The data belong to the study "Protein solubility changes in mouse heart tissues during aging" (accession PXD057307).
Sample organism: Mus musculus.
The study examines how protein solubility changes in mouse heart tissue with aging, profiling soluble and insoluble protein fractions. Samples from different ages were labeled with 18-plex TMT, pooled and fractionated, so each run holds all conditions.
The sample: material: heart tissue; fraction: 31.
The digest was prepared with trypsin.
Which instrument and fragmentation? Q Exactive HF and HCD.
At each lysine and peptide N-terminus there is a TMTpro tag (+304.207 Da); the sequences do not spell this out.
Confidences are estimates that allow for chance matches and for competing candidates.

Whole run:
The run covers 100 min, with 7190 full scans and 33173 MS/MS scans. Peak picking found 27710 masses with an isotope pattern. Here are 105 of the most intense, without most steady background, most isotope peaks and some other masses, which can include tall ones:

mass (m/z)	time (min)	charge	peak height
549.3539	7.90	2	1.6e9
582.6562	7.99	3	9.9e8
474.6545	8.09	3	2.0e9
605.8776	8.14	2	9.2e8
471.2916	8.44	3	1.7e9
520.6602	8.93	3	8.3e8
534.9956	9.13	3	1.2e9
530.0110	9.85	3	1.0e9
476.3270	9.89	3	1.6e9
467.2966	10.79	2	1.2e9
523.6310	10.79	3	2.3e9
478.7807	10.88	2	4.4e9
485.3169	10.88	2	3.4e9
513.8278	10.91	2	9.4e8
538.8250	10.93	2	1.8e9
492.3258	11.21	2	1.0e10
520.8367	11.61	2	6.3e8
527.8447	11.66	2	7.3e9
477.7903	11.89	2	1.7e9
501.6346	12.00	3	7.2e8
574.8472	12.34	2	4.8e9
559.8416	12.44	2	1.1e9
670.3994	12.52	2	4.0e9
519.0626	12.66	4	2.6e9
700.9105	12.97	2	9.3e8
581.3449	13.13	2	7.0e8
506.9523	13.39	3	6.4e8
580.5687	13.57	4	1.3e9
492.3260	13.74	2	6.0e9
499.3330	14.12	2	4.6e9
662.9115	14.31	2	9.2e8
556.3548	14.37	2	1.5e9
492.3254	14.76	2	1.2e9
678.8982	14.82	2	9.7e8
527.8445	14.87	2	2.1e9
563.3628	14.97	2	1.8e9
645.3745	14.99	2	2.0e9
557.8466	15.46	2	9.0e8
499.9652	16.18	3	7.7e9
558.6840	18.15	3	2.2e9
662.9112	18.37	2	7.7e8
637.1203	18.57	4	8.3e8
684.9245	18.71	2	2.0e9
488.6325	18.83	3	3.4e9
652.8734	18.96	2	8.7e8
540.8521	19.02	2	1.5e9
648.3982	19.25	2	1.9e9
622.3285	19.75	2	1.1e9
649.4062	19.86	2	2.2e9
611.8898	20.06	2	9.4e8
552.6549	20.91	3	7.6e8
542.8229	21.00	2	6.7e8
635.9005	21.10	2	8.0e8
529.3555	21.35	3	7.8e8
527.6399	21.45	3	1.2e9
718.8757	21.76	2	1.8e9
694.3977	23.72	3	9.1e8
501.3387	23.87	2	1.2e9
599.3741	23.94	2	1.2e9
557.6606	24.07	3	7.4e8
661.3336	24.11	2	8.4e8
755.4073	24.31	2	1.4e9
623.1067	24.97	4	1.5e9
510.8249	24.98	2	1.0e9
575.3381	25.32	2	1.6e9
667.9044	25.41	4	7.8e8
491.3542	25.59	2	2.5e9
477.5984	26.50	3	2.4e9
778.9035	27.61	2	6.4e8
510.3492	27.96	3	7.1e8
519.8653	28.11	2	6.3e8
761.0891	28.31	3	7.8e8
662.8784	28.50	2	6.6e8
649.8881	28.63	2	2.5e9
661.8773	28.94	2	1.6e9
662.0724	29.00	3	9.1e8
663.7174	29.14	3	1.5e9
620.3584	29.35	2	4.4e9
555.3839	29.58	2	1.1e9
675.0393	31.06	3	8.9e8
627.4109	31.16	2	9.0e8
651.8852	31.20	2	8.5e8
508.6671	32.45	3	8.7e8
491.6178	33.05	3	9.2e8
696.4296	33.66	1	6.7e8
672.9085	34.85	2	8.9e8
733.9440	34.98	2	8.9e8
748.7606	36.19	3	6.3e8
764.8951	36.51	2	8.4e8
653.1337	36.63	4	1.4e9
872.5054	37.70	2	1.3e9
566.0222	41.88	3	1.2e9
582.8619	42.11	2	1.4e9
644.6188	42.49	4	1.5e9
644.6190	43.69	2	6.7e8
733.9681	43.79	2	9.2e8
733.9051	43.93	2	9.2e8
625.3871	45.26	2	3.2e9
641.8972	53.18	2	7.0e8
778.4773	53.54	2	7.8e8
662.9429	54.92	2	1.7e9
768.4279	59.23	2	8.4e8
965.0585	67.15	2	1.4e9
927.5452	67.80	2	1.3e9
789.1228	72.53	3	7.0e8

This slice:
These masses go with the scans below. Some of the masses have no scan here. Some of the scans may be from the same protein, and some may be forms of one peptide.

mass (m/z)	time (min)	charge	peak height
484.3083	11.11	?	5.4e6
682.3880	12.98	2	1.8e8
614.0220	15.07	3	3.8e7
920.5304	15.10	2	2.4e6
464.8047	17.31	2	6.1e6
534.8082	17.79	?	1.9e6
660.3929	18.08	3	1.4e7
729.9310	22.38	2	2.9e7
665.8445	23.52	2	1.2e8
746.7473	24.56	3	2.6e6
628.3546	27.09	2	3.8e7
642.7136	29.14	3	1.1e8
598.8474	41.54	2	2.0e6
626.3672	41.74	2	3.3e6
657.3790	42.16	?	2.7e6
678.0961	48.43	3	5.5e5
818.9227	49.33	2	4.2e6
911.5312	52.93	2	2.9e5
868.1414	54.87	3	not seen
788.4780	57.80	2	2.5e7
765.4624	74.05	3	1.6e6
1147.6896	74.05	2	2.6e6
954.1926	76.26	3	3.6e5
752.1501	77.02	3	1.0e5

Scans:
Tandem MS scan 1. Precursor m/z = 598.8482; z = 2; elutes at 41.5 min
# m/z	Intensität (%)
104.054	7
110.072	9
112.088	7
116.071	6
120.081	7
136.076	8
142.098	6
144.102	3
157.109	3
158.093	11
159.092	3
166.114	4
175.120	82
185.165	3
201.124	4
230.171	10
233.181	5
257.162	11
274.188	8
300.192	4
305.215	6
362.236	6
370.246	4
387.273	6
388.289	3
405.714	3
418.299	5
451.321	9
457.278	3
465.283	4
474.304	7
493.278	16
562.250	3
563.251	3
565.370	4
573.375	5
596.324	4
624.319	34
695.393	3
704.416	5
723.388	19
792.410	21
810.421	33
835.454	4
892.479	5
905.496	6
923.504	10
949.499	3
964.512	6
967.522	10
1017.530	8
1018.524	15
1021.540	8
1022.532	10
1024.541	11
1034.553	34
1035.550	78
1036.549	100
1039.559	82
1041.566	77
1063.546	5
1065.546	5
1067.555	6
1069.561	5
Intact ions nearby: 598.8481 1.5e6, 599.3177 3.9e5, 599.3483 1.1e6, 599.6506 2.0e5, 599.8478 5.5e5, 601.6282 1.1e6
Call: GMMVSLVR
Posterior probability: 99%
From: Collagen alpha-6(VI) chain (Col6a6, Q8C6K9)
Fragment annotation:
  104.05 M immonium
  112.09 R-NH3 immonium
  157.11 y1-H2O
  158.09 y1-NH3
  175.12 y1
  257.16 y2-NH3
  274.19 y2
  300.19 int VSL
  305.22 cleaved tag
  362.24 b1
  370.25 y3-NH3
  387.27 y3
  457.28 y4-NH3
  465.28 a2
  474.30 y4
  493.28 b2
  573.38 y5
  596.32 a3
  624.32 b3
  695.39 a4
  704.42 y6
  723.39 b4
  792.41 b5-H2O
  810.42 b5
  835.45 y7
  905.50 b6-H2O
  923.50 b6

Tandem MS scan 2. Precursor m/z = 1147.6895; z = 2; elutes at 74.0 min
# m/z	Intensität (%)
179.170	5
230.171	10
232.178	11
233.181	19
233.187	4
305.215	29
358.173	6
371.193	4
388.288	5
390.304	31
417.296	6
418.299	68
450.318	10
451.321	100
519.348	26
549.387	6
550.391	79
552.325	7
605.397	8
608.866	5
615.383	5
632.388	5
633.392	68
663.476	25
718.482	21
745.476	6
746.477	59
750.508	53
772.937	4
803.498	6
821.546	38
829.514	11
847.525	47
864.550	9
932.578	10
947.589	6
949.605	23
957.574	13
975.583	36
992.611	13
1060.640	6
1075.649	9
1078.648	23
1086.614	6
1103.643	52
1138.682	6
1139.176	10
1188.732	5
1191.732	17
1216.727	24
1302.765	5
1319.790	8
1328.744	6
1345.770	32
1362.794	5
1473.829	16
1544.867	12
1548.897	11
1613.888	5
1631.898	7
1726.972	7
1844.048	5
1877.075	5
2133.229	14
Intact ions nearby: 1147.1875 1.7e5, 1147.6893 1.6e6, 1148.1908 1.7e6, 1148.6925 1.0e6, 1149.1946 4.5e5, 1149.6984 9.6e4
Call: ITNLTQQLEQASIVK
Posterior probability: 99%
From: Desmoplakin (Dsp, E9Q557)
Fragment annotation:
  305.22 cleaved tag
  358.17 int TQQ
  371.19 int QLE
  390.30 a1
  418.30 b1
  451.32 y1
  519.35 b2
  550.39 y2
  605.40 a3
  615.38 b3-H2O
  633.39 b3
  663.48 y3
  718.48 a4
  746.48 b4
  750.51 y4
  821.55 y5
  829.51 b5-H2O
  847.53 b5
  932.58 y6-NH3
  947.59 a6
  949.61 y6
  957.57 b6-H2O
  975.58 b6
  1060.64 y7-H2O
  1075.65 a7
  1078.65 y7
  1086.61 b7-NH3
  1103.64 b7
  1138.68 prec-H2O++
  1139.18 prec-NH3++
  1188.73 a8
  1191.73 y8
  1216.73 b8
  1302.77 y9-NH3
  1319.79 y9
  1328.74 b9-NH3
  1345.77 b9
  1473.83 b10
  1544.87 b11
  1548.90 y11
  1613.89 b12-H2O
  1631.90 b12
  1726.97 b13-H2O
  1844.05 b14
  1877.08 y14

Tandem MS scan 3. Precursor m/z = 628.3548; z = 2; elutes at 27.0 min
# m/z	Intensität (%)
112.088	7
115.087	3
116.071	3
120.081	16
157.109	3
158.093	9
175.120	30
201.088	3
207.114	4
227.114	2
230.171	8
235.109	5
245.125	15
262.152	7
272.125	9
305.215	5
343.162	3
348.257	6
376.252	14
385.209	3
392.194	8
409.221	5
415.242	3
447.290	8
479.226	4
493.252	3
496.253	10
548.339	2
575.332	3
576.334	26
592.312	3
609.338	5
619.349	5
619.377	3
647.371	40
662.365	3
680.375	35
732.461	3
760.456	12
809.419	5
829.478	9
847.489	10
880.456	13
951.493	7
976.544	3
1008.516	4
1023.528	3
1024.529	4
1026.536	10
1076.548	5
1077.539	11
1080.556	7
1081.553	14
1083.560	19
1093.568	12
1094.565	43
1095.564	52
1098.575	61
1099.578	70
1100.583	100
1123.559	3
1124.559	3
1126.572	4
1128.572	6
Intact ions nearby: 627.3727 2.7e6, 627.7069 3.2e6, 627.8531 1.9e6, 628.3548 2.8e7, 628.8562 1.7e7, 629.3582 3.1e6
Call: AAEAISFSR
Posterior probability: 99%
From: Mitochondrial inner membrane m-AAA protease component paraplegin (Spg7, Q3ULF4)
Fragment annotation:
  112.09 R-NH3 immonium
  120.08 F immonium
  157.11 y1-H2O
  158.09 y1-NH3
  175.12 y1
  245.13 y2-NH3
  262.15 y2
  272.13 int AEA
  305.22 cleaved tag
  348.26 a1
  376.25 b1
  385.21 int AEAI
  392.19 y3-NH3
  409.22 y3
  447.29 b2
  479.23 y4-NH3
  496.25 y4
  548.34 a3
  576.33 b3
  592.31 y5-NH3
  609.34 y5
  619.35 prec-H2O++
  619.38 a4
  647.37 b4
  662.37 y6-H2O
  680.38 y6
  732.46 a5
  760.46 b5
  809.42 y7
  829.48 b6-H2O
  847.49 b6
  880.46 y8
  976.54 b7-H2O

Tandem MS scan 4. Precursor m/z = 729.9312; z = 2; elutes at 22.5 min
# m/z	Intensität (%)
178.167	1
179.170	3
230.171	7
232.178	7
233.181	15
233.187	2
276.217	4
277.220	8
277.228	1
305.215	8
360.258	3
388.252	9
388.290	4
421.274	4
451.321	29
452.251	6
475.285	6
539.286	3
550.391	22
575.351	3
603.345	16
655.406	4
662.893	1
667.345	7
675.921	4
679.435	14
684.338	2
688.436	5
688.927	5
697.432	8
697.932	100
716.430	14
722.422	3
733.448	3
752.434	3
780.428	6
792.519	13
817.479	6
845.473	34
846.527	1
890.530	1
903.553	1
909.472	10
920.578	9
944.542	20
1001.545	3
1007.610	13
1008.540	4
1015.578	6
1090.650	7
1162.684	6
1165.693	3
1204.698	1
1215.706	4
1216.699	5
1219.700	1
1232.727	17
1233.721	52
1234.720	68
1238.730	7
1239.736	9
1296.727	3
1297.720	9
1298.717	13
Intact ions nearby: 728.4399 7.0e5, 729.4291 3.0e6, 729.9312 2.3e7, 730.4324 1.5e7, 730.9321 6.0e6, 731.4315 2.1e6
Call: M(ox)SQLEVK
Posterior probability: 99%
From: Desmoplakin (Dsp, E9Q557)
Fragment annotation:
  305.22 cleaved tag
  388.25 y4-NH3++
  451.32 y1
  452.25 b1
  475.29 b2-CH4SO
  539.29 b2
  550.39 y2
  603.35 b3-CH4SO
  667.35 b3
  679.44 y3
  697.93 prec-CH4SO++
  716.43 b4-CH4SO
  752.43 a4
  780.43 b4
  792.52 y4
  845.47 b5-CH4SO
  903.55 y5-NH3
  909.47 b5
  920.58 y5
  944.54 b6-CH4SO
  1007.61 y6
  1008.54 b6

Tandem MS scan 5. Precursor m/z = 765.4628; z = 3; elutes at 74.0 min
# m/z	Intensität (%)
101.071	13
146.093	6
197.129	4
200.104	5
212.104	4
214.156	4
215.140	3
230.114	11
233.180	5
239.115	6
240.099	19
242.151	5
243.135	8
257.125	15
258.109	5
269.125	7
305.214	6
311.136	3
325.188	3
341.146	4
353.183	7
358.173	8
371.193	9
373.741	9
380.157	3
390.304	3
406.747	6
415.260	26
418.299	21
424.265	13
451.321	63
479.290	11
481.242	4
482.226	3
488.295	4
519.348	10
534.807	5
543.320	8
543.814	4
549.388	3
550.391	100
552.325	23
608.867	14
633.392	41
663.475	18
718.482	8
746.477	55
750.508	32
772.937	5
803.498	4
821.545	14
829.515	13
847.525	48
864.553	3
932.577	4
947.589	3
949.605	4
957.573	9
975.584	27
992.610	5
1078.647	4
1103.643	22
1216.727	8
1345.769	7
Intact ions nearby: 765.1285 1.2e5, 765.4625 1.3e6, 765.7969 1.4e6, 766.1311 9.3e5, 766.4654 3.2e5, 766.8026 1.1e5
The same neutral mass as scan 2, in a different charge state and at about the same time. Shared peaks include scan 2's b9, y1, y2, y3, y4, y5, y6 and y7.
Call: ITNLTQQLEQASIVK
Posterior probability: 99%
From: Desmoplakin (Dsp, E9Q557)
Fragment annotation:
  101.07 Q immonium
  197.13 int LT-H2O
  200.10 int QA
  212.10 int TQ-H2O
  214.16 int QL-CO
  215.14 int LT
  230.11 int TQ
  240.10 int EQ-H2O
  242.15 int QL
  243.14 int LE
  257.13 int QQ
  258.11 int EQ
  305.21 cleaved tag
  353.18 int QLE-H2O
  358.17 int TQQ
  371.19 int QLE
  390.30 a1
  418.30 b1
  451.32 y1
  519.35 b2
  550.39 y2
  633.39 b3
  663.48 y3
  718.48 a4
  746.48 b4
  750.51 y4
  821.55 y5
  829.52 b5-H2O
  847.53 b5
  932.58 y6-NH3
  947.59 a6
  949.61 y6
  957.57 b6-H2O
  975.58 b6
  1078.65 y7
  1103.64 b7
  1216.73 b8
  1345.77 b9

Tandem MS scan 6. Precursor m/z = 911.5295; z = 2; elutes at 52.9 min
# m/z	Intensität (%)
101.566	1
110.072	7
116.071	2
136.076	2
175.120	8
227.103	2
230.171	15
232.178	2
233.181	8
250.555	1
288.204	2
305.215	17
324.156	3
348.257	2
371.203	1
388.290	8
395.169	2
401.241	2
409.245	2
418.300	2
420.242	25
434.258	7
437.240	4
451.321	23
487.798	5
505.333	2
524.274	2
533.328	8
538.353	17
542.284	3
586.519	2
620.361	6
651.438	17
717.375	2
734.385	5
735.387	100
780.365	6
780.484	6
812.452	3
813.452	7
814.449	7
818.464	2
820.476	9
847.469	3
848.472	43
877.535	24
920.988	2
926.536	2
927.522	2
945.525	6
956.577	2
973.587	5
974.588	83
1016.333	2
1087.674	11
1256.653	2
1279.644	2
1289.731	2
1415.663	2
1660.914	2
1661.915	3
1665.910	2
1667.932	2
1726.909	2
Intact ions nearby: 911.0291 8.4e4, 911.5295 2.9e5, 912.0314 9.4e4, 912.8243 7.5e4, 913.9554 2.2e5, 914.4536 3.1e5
Call: DISDLPPELSK
Posterior probability: 99%
From: Leucine-rich repeat-containing protein 39 (Lrrc39, Q8BGI7)
Fragment annotation:
  227.10 int PE
  305.22 cleaved tag
  324.16 int PPE
  420.24 b1
  437.24 int LPPE
  451.32 y1
  487.80 y6++
  505.33 a2
  524.27 int PPELS
  533.33 b2
  538.35 y2
  620.36 b3
  651.44 y3
  717.38 b4-H2O
  735.39 b4
  780.48 y4
  820.48 a5
  848.47 b5
  877.54 y5
  927.52 b6-H2O
  945.53 b6
  956.58 y6-H2O
  974.59 y6
  1087.67 y7
  1289.73 y9

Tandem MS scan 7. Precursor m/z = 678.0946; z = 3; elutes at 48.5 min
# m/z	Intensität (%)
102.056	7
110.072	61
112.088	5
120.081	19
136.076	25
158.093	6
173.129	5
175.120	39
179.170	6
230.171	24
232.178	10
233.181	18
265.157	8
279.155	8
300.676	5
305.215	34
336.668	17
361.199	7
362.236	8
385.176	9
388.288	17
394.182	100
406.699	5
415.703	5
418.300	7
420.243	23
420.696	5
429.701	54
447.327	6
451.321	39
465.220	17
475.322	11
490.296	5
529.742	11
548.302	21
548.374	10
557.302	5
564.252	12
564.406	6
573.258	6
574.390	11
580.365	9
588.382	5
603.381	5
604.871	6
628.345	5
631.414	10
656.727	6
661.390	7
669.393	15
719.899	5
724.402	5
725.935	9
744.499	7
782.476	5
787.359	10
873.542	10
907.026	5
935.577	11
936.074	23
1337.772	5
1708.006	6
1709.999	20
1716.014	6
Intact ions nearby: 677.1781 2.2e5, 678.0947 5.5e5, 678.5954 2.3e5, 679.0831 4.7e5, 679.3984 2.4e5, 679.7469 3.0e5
Call: GLVGIEFKEK
Posterior probability: 99%
From: Desmoplakin (Dsp, E9Q557)
Fragment annotation:
  102.06 E immonium
  120.08 F immonium
  305.22 cleaved tag
  362.24 b1
  447.33 a2
  451.32 y1
  475.32 b2
  574.39 b3
  580.37 y2
  631.41 b4
  744.50 b5
  782.48 b9-H2O++
  873.54 b6

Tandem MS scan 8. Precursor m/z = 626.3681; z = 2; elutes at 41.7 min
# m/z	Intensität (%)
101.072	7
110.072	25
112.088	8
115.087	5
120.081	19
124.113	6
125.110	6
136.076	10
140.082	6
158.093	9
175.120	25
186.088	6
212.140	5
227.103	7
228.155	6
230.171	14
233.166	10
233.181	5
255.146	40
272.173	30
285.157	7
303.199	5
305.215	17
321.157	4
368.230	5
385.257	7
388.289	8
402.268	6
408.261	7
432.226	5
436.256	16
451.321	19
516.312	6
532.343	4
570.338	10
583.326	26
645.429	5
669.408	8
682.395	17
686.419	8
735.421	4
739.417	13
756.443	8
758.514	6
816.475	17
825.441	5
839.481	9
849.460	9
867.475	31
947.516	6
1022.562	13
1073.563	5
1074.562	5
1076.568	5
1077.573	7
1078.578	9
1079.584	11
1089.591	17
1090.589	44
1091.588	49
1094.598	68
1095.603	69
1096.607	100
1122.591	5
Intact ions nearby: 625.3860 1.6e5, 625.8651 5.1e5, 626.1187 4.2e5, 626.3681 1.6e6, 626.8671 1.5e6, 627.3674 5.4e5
Call: MFVGQIPR
Posterior probability: 99%
From: CUGBP Elav-like family member 2 (Celf2, Q9Z0H4)
Fragment annotation:
  101.07 Q immonium
  112.09 R-NH3 immonium
  120.08 F immonium
  158.09 y1-NH3
  175.12 y1
  255.15 y2-NH3
  272.17 y2
  285.16 int VGQ
  305.22 cleaved tag
  368.23 y3-NH3
  385.26 y3
  408.26 a1
  432.23 int FVGQ
  436.26 b1
  570.34 y5
  583.33 b2
  669.41 y6
  682.40 b3
  739.42 b4
  816.48 y7
  839.48 a5
  849.46 b5-H2O
  867.48 b5

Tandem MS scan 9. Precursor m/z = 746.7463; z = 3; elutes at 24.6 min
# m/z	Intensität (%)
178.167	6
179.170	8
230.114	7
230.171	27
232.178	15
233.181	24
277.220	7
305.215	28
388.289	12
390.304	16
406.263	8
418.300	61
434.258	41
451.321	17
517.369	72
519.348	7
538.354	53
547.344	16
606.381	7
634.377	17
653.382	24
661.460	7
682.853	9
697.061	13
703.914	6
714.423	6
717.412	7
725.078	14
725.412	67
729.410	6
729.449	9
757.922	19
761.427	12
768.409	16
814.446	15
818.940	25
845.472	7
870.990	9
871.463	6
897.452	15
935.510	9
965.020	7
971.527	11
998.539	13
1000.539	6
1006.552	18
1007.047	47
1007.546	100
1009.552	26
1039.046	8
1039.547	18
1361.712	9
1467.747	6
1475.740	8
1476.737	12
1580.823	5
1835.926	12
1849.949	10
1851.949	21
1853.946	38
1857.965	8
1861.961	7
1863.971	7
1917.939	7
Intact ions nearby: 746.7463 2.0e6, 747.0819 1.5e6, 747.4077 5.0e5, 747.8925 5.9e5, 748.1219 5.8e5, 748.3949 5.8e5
Call: EISM(ox)QKEDDSK
Posterior probability: 99%
From: Desmoplakin (Dsp, E9Q557)
Fragment annotation:
  305.22 cleaved tag
  406.26 a1
  434.26 b1
  451.32 y1
  519.35 a2
  538.35 y2
  547.34 b2
  606.38 a3
  634.38 b3
  653.38 y3
  717.41 b4-CH4SO
  725.41 prec-CH4SO+++
  729.41 y7++
  768.41 y4
  845.47 b5-CH4SO
  897.45 y5

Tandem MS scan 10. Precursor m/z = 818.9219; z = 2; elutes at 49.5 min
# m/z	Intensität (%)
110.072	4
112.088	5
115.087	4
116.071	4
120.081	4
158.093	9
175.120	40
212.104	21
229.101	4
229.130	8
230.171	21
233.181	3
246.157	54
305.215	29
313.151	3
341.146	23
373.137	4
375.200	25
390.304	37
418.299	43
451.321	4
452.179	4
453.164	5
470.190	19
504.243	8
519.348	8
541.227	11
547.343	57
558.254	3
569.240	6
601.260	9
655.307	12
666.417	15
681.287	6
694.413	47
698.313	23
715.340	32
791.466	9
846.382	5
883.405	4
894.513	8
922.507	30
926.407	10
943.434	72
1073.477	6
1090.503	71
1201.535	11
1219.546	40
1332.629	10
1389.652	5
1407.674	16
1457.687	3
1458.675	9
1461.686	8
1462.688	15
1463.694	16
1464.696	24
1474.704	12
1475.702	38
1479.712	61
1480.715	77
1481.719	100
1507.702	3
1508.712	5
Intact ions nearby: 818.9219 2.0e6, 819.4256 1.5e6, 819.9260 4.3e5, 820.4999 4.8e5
Call: IEFPMPNEEAR
Posterior probability: 99%
From: 26S proteasome regulatory subunit 6A (Psmc3, O88685)
Fragment annotation:
  112.09 R-NH3 immonium
  120.08 F immonium
  158.09 y1-NH3
  175.12 y1
  212.10 int PN
  229.10 int PM
  229.13 y2-NH3
  246.16 y2
  305.22 cleaved tag
  341.15 int PNE
  373.14 int NEE
  375.20 y3
  390.30 a1
  418.30 b1
  470.19 int PNEE
  504.24 y4
  519.35 a2
  541.23 int PNEEA
  547.34 b2
  569.24 int PMPNE
  601.26 y5-NH3
  666.42 a3
  694.41 b3
  698.31 y6-NH3
  715.34 y6
  791.47 b4
  846.38 y7
  894.51 a5
  922.51 b5
  926.41 y8-NH3
  943.43 y8
  1073.48 y9-NH3
  1090.50 y9
  1201.54 y10-H2O
  1219.55 y10

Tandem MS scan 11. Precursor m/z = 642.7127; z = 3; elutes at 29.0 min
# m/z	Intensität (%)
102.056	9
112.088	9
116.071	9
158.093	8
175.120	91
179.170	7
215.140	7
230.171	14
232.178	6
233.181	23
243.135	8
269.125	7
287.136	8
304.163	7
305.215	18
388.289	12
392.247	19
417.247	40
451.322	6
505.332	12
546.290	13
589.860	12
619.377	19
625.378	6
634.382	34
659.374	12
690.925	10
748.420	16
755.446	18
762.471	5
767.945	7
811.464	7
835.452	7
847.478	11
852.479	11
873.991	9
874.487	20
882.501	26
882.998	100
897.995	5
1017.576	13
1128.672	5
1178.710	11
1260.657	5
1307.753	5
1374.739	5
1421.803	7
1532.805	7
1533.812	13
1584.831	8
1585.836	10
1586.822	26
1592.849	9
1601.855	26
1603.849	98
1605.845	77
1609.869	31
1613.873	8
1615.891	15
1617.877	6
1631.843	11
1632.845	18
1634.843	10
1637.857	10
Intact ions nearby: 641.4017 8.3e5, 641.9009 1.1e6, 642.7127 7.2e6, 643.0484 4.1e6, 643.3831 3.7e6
Call: SLNESKIEIER
Posterior probability: 99%
From: Desmoplakin (Dsp, E9Q557)
Fragment annotation:
  102.06 E immonium
  112.09 R-NH3 immonium
  158.09 y1-NH3
  175.12 y1
  287.14 y2-NH3
  304.16 y2
  305.22 cleaved tag
  392.25 b1
  417.25 y3
  505.33 b2
  546.29 y4
  589.86 y7++
  619.38 b3
  625.38 b6-H2O++
  634.38 b6++
  659.37 y5
  690.93 b7++
  748.42 b4
  755.45 b8++
  762.47 int ESKI
  767.95 y10++
  835.45 b5
  1178.71 y7
  1307.75 y8
  1421.80 y9

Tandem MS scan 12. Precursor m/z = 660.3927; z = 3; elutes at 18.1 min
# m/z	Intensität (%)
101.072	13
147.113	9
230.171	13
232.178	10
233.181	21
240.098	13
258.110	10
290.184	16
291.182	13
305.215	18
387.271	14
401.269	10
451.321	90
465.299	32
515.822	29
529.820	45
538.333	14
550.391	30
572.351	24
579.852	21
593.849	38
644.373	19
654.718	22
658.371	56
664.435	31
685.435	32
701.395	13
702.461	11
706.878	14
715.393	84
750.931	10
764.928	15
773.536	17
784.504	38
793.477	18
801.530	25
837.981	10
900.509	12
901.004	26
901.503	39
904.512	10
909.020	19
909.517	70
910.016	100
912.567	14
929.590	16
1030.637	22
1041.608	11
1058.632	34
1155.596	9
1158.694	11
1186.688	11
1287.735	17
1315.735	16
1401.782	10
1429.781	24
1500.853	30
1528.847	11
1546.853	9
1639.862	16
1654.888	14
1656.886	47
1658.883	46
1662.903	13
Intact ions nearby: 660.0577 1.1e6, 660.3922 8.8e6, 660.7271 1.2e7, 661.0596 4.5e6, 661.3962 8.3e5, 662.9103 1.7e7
Call: RQLVQEQENVK
Posterior probability: 99%
From: Desmoplakin (Dsp, E9Q557)
Fragment annotation:
  101.07 Q immonium
  240.10 int QE-H2O
  258.11 int QE
  305.22 cleaved tag
  401.27 b4++
  451.32 y1
  465.30 b5++
  529.82 b6++
  550.39 y2
  572.35 b2-NH3
  593.85 b7++
  654.72 prec-NH3+++
  658.37 b8++
  664.44 y3
  685.44 b3-NH3
  702.46 b3
  706.88 b9-NH3++
  715.39 b9++
  750.93 y10-H2O++
  764.93 b10++
  773.54 a4
  784.50 b4-NH3
  793.48 y4
  801.53 b4
  904.51 y5-NH3
  912.57 b5-NH3
  929.59 b5
  1030.64 a6
  1041.61 b6-NH3
  1058.63 b6
  1158.69 a7
  1186.69 b7
  1287.74 a8
  1315.74 b8
  1401.78 a9
  1429.78 b9
  1500.85 y10-H2O
  1528.85 b10

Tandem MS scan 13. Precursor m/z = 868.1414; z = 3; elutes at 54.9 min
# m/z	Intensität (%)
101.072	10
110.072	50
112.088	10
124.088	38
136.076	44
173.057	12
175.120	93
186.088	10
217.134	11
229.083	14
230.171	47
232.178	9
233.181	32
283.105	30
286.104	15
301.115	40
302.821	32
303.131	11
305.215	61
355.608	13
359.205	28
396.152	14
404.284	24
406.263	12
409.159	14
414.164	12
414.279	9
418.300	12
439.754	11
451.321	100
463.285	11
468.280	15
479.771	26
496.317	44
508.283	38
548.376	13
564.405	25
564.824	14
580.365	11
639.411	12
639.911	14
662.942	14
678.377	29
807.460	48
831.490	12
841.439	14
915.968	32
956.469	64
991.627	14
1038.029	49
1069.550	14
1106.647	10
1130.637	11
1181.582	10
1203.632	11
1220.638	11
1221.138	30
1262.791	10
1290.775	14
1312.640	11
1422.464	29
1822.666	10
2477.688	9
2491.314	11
Call: TGSQYDIQDAIDKGLVDR
Posterior probability: 99%
From: Desmoplakin (Dsp, E9Q557)
Fragment annotation:
  101.07 Q immonium
  112.09 R-NH3 immonium
  136.08 Y immonium
  175.12 y1
  305.22 cleaved tag
  406.26 b1
  463.29 b2
  496.32 y6++
  678.38 b4
  841.44 b5
  956.47 b6
  991.63 y6
  1069.55 b7
  1106.65 y7
  1290.78 y9
  1312.64 b9

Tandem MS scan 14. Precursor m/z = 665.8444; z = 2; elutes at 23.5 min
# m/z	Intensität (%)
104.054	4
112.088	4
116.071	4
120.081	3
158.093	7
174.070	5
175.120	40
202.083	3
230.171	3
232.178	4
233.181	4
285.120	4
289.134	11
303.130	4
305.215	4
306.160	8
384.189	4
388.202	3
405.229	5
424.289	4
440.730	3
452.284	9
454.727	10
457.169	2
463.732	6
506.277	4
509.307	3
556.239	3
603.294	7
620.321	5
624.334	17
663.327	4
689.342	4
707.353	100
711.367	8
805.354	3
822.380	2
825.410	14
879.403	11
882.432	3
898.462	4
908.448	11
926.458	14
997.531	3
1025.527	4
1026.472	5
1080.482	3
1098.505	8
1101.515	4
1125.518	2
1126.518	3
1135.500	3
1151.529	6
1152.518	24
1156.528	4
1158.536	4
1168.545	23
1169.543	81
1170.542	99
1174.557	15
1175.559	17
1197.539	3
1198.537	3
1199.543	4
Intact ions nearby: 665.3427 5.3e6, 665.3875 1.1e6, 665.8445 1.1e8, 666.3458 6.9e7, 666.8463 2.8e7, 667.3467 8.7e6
Call: FGDSNTVMR
Posterior probability: 99%
From: Desmoplakin (Dsp, E9Q557)
Fragment annotation:
  104.05 M immonium
  112.09 R-NH3 immonium
  120.08 F immonium
  158.09 y1-NH3
  175.12 y1
  202.08 int SN
  285.12 int SNT-H2O
  289.13 y2-NH3
  303.13 int SNT
  305.22 cleaved tag
  306.16 y2
  388.20 y3-NH3
  405.23 y3
  424.29 a1
  452.28 b1
  506.28 y4
  509.31 b2
  603.29 y5-NH3
  620.32 y5
  624.33 b3
  689.34 y6-H2O
  707.35 y6
  711.37 b4
  805.35 y7-NH3
  822.38 y7
  825.41 b5
  879.40 y8
  898.46 a6
  908.45 b6-H2O
  926.46 b6
  997.53 a7
  1025.53 b7

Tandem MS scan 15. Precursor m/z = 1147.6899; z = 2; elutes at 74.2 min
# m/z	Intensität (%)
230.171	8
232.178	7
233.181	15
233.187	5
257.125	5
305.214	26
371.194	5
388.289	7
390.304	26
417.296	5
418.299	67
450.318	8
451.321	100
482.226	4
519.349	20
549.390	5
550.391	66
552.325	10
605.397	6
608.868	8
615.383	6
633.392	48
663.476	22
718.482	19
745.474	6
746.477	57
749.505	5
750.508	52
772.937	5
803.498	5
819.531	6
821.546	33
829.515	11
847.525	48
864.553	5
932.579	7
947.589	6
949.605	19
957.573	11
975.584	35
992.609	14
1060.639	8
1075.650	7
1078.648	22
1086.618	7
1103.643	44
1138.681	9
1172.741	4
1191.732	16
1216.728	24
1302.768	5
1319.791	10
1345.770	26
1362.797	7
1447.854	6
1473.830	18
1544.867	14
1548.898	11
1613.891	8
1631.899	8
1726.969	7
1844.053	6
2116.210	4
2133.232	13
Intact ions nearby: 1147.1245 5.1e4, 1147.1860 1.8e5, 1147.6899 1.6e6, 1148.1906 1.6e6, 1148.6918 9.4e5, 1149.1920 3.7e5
Same precursor as scan 2 and at about the same time. Recurring here: scan 2's y3, y4, y5, y6, y7, y8, y9 and y11.
Call: ITNLTQQLEQASIVK
Posterior probability: 99%
From: Desmoplakin (Dsp, E9Q557)
Fragment annotation:
  257.13 int QQ
  305.21 cleaved tag
  371.19 int QLE
  390.30 a1
  418.30 b1
  451.32 y1
  519.35 b2
  550.39 y2
  605.40 a3
  615.38 b3-H2O
  633.39 b3
  663.48 y3
  718.48 a4
  746.48 b4
  750.51 y4
  819.53 a5
  821.55 y5
  829.52 b5-H2O
  847.53 b5
  932.58 y6-NH3
  947.59 a6
  949.61 y6
  957.57 b6-H2O
  975.58 b6
  1060.64 y7-H2O
  1075.65 a7
  1078.65 y7
  1086.62 b7-NH3
  1103.64 b7
  1138.68 prec-H2O++
  1191.73 y8
  1216.73 b8
  1302.77 y9-NH3
  1319.79 y9
  1345.77 b9
  1447.85 y10
  1473.83 b10
  1544.87 b11
  1548.90 y11
  1613.89 b12-H2O
  1631.90 b12
  1726.97 b13-H2O
  1844.05 b14

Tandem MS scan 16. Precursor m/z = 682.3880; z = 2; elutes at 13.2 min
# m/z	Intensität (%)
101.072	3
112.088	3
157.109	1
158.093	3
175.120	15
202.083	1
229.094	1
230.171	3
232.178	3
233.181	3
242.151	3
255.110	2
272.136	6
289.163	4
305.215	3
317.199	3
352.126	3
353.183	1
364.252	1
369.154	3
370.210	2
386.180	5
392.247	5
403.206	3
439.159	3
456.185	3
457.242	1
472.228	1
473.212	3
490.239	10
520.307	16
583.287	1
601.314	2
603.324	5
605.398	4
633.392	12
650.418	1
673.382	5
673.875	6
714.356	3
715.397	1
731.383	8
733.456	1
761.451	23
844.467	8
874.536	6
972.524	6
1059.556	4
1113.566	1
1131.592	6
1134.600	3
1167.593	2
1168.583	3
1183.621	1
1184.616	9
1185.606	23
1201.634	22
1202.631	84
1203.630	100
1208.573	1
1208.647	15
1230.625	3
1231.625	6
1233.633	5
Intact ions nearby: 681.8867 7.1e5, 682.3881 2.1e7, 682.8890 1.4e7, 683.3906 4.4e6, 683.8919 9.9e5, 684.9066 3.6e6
Call: SQLQISNNR
Posterior probability: 99%
From: Desmoplakin (Dsp, E9Q557)
Fragment annotation:
  101.07 Q immonium
  112.09 R-NH3 immonium
  157.11 y1-H2O
  158.09 y1-NH3
  175.12 y1
  272.14 y2-NH3
  289.16 y2
  305.22 cleaved tag
  364.25 a1
  370.21 int QLQ
  386.18 y3-NH3
  392.25 b1
  403.21 y3
  472.23 y4-H2O
  473.21 y4-NH3
  490.24 y4
  520.31 b2
  603.32 y5
  605.40 a3
  633.39 b3
  673.38 prec-H2O++
  673.88 prec-NH3++
  714.36 y6-NH3
  731.38 y6
  733.46 a4
  761.45 b4
  844.47 y7
  874.54 b5
  972.52 y8

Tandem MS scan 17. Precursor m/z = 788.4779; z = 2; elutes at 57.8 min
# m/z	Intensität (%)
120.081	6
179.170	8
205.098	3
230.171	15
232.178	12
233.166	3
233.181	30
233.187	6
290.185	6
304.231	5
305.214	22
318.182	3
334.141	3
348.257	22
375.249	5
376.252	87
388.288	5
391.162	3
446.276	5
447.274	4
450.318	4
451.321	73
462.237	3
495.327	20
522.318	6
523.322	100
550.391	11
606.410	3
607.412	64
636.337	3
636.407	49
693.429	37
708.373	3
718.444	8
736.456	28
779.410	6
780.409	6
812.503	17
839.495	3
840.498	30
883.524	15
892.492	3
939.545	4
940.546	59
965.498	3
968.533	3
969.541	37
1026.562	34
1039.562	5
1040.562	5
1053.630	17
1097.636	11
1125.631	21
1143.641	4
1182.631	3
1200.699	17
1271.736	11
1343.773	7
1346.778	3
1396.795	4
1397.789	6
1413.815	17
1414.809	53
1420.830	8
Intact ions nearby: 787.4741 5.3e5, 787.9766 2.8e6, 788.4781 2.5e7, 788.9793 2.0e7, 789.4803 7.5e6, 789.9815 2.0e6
Call: AFIGFEGVK
Posterior probability: 99%
From: Desmoplakin (Dsp, E9Q557)
Fragment annotation:
  120.08 F immonium
  205.10 int GF
  305.21 cleaved tag
  318.18 int FIG
  334.14 int GFE
  348.26 a1
  376.25 b1
  391.16 int GFEG
  451.32 y1
  495.33 a2
  523.32 b2
  550.39 y2
  607.41 y3
  636.41 b3
  693.43 b4
  718.44 y4-H2O
  736.46 y4
  812.50 a5
  840.50 b5
  883.52 y5
  940.55 y6
  969.54 b6
  1026.56 b7
  1053.63 y7
  1097.64 a8
  1125.63 b8
  1200.70 y8

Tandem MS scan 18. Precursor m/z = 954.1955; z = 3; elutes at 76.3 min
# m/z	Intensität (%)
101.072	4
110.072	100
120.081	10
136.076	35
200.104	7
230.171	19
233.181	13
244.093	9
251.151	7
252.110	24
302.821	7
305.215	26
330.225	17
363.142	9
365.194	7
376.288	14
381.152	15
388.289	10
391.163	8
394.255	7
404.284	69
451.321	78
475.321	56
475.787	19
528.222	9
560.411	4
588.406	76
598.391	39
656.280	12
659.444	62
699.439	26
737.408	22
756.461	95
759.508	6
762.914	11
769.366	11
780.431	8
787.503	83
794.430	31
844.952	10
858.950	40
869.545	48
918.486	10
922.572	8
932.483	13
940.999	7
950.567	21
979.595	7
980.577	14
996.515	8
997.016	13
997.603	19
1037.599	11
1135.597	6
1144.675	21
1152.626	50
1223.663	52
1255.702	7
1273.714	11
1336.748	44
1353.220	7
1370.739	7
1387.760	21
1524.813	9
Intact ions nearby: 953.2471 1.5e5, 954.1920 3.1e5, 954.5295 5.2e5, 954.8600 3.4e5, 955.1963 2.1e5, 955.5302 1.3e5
Call: VALAQYSDALHNEFQLGTFK
Posterior probability: 99%
From: Collagen alpha-6(VI) chain (Col6a6, Q8C6K9) (or a close relative)
Fragment annotation:
  101.07 Q immonium
  110.07 H immonium
  120.08 F immonium
  136.08 Y immonium
  200.10 int AQ
  244.09 int NE
  251.15 int LH
  252.11 int HN
  305.22 cleaved tag
  363.14 int HNE-H2O
  365.19 int LHN
  376.29 a1
  381.15 int HNE
  391.16 int NEF
  404.28 b1
  451.32 y1
  475.32 b2
  528.22 int HNEF
  560.41 a3
  588.41 b3
  598.39 y2
  659.44 b4
  699.44 y3
  737.41 b11++
  756.46 y4
  759.51 a5
  762.91 y10++
  787.50 b5
  794.43 b12++
  858.95 b13++
  869.55 y5
  922.57 a6
  932.48 b14++
  950.57 b6
  979.60 y6-H2O
  980.58 y6-NH3
  996.52 b15++
  997.02 b15++ iso1
  997.60 y6
  1037.60 b7
  1135.60 b8-NH3
  1144.68 y7
  1152.63 b8
  1223.66 b9
  1255.70 y8-H2O
  1273.71 y8
  1336.75 b10
  1370.74 y9-NH3
  1387.76 y9
  1524.81 y10

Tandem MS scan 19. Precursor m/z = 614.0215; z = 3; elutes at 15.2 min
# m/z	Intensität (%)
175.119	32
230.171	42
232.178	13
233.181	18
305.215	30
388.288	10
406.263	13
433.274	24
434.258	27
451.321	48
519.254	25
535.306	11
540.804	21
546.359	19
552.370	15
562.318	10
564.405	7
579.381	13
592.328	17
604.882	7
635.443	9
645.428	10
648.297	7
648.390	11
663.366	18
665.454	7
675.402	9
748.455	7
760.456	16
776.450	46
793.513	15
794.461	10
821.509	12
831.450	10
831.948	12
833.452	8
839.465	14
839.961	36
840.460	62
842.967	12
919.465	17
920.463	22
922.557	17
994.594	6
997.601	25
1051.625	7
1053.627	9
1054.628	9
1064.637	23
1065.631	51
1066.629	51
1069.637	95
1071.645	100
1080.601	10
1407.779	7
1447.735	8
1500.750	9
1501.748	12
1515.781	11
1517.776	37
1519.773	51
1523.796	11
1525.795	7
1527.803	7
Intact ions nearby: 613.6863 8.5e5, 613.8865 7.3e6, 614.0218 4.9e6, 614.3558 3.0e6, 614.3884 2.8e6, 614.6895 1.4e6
Call: QLVDKETNER
Posterior probability: 90%
From: Desmoplakin (Dsp, E9Q557)
Fragment annotation:
  175.12 y1
  305.22 cleaved tag
  433.27 b1
  519.25 y4
  540.80 y6++
  546.36 b2
  645.43 b3
  648.30 y5
  760.46 b4
  1080.60 y6
  1407.78 y9

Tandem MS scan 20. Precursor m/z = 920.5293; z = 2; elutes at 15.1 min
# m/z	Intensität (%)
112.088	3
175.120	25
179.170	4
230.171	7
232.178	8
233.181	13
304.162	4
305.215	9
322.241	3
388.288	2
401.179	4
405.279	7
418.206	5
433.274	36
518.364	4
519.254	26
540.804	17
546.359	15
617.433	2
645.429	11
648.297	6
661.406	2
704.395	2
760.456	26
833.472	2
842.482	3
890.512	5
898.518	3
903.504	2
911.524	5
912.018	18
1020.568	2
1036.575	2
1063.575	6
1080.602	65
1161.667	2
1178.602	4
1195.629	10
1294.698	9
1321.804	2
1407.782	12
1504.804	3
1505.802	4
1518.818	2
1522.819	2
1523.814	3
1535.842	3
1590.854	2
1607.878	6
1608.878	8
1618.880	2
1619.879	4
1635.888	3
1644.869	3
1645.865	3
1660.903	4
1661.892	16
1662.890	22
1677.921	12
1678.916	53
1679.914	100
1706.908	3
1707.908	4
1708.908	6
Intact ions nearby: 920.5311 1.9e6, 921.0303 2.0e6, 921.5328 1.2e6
Same neutral mass as scan 19, in a different charge state and at about the same time. Shared peaks include that scan's b3, b4, y1, y4, y5, y6, y6++ and y9.
Call: QLVDKETNER
Posterior probability: 99%
From: Desmoplakin (Dsp, E9Q557)
Fragment annotation:
  112.09 R-NH3 immonium
  175.12 y1
  304.16 y2
  305.22 cleaved tag
  401.18 y3-NH3
  405.28 a1
  418.21 y3
  433.27 b1
  518.36 a2
  519.25 y4
  540.80 y6++
  546.36 b2
  617.43 a3
  645.43 b3
  648.30 y5
  661.41 b6++
  704.40 y9++
  760.46 b4
  833.47 b9++
  911.52 prec-H2O++
  912.02 prec-NH3++
  1063.58 y6-NH3
  1080.60 y6
  1178.60 y7-NH3
  1195.63 y7
  1294.70 y8
  1321.80 b6
  1407.78 y9

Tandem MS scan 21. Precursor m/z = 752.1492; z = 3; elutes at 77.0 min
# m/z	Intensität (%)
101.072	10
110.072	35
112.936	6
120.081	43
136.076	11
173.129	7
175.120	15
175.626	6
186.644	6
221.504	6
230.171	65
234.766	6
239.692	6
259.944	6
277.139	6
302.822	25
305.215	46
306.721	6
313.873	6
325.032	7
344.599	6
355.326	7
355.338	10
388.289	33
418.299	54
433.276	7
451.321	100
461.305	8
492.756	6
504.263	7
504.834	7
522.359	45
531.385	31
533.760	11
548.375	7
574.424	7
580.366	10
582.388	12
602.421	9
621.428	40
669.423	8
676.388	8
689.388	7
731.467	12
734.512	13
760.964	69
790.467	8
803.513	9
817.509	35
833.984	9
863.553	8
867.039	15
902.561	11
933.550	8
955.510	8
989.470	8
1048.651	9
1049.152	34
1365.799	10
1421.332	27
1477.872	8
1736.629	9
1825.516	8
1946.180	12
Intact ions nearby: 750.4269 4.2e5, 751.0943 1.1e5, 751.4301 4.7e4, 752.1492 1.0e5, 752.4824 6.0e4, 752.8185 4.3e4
Call: LLAEKVEEIVAK
Posterior probability: 99%
From: Ubiquitin conjugation factor E4 B (Ube4b, Q9ES00)
Fragment annotation:
  305.22 cleaved tag
  418.30 b1
  451.32 y1
  522.36 y2
  531.39 b2
  574.42 a3
  582.39 b5++
  602.42 b3
  621.43 y3
  731.47 b4
  734.51 y4
  760.96 b8++
  790.47 int EKVE
  817.51 b9++
  863.55 y5
  867.04 b10++
  902.56 b11++

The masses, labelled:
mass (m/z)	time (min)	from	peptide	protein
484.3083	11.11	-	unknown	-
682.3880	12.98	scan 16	SQLQISNNR	Dsp
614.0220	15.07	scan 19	QLVDKETNER	Dsp
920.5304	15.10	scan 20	QLVDKETNER	Dsp
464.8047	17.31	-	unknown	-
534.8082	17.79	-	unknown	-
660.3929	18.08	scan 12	RQLVQEQENVK	Dsp
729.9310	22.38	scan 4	M(ox)SQLEVK	Dsp
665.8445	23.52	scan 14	FGDSNTVMR	Dsp
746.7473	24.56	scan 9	EISM(ox)QKEDDSK	Dsp
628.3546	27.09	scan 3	AAEAISFSR	Spg7
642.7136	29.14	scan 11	SLNESKIEIER	Dsp
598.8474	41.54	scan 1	GMMVSLVR	Col6a6
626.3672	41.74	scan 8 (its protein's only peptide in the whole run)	MFVGQIPR	Celf2 (rests on one peptide)
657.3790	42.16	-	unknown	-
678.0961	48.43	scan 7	GLVGIEFKEK	Dsp
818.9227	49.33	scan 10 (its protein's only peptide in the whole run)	IEFPMPNEEAR	Psmc3 (rests on one peptide)
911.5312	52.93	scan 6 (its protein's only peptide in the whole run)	DISDLPPELSK	Lrrc39 (rests on one peptide)
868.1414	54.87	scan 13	TGSQYDIQDAIDKGLVDR	Dsp
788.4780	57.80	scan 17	AFIGFEGVK	Dsp
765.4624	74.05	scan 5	ITNLTQQLEQASIVK	Dsp
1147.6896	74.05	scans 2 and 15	ITNLTQQLEQASIVK	Dsp
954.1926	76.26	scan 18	VALAQYSDALHNEFQLGTFK	Col6a6 (or a close relative)
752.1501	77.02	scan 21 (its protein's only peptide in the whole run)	LLAEKVEEIVAK	Ube4b (rests on one peptide)

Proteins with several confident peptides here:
- Scans 1 and 18: 2 peptides of Collagen alpha-6(VI) chain (Col6a6, Q8C6K9). These scans cover residues 65-84 and 1777-1784 of its 2265 residues. 1 of the peptides could also come from a close relative.
- Scans 2, 4, 5, 7, 9, 11, 12, 13, 14, 15, 16, 17, 19 and 20: 11 peptides of Desmoplakin (Dsp, E9Q557). These scans cover residues 328-334, 929-937, 1235-1245, 1500-1509, 1624-1638, 1678-1688, 1707-1717, 1766-1774, 2331-2340, 2536-2553 and 2706-2714 of its 2883 residues.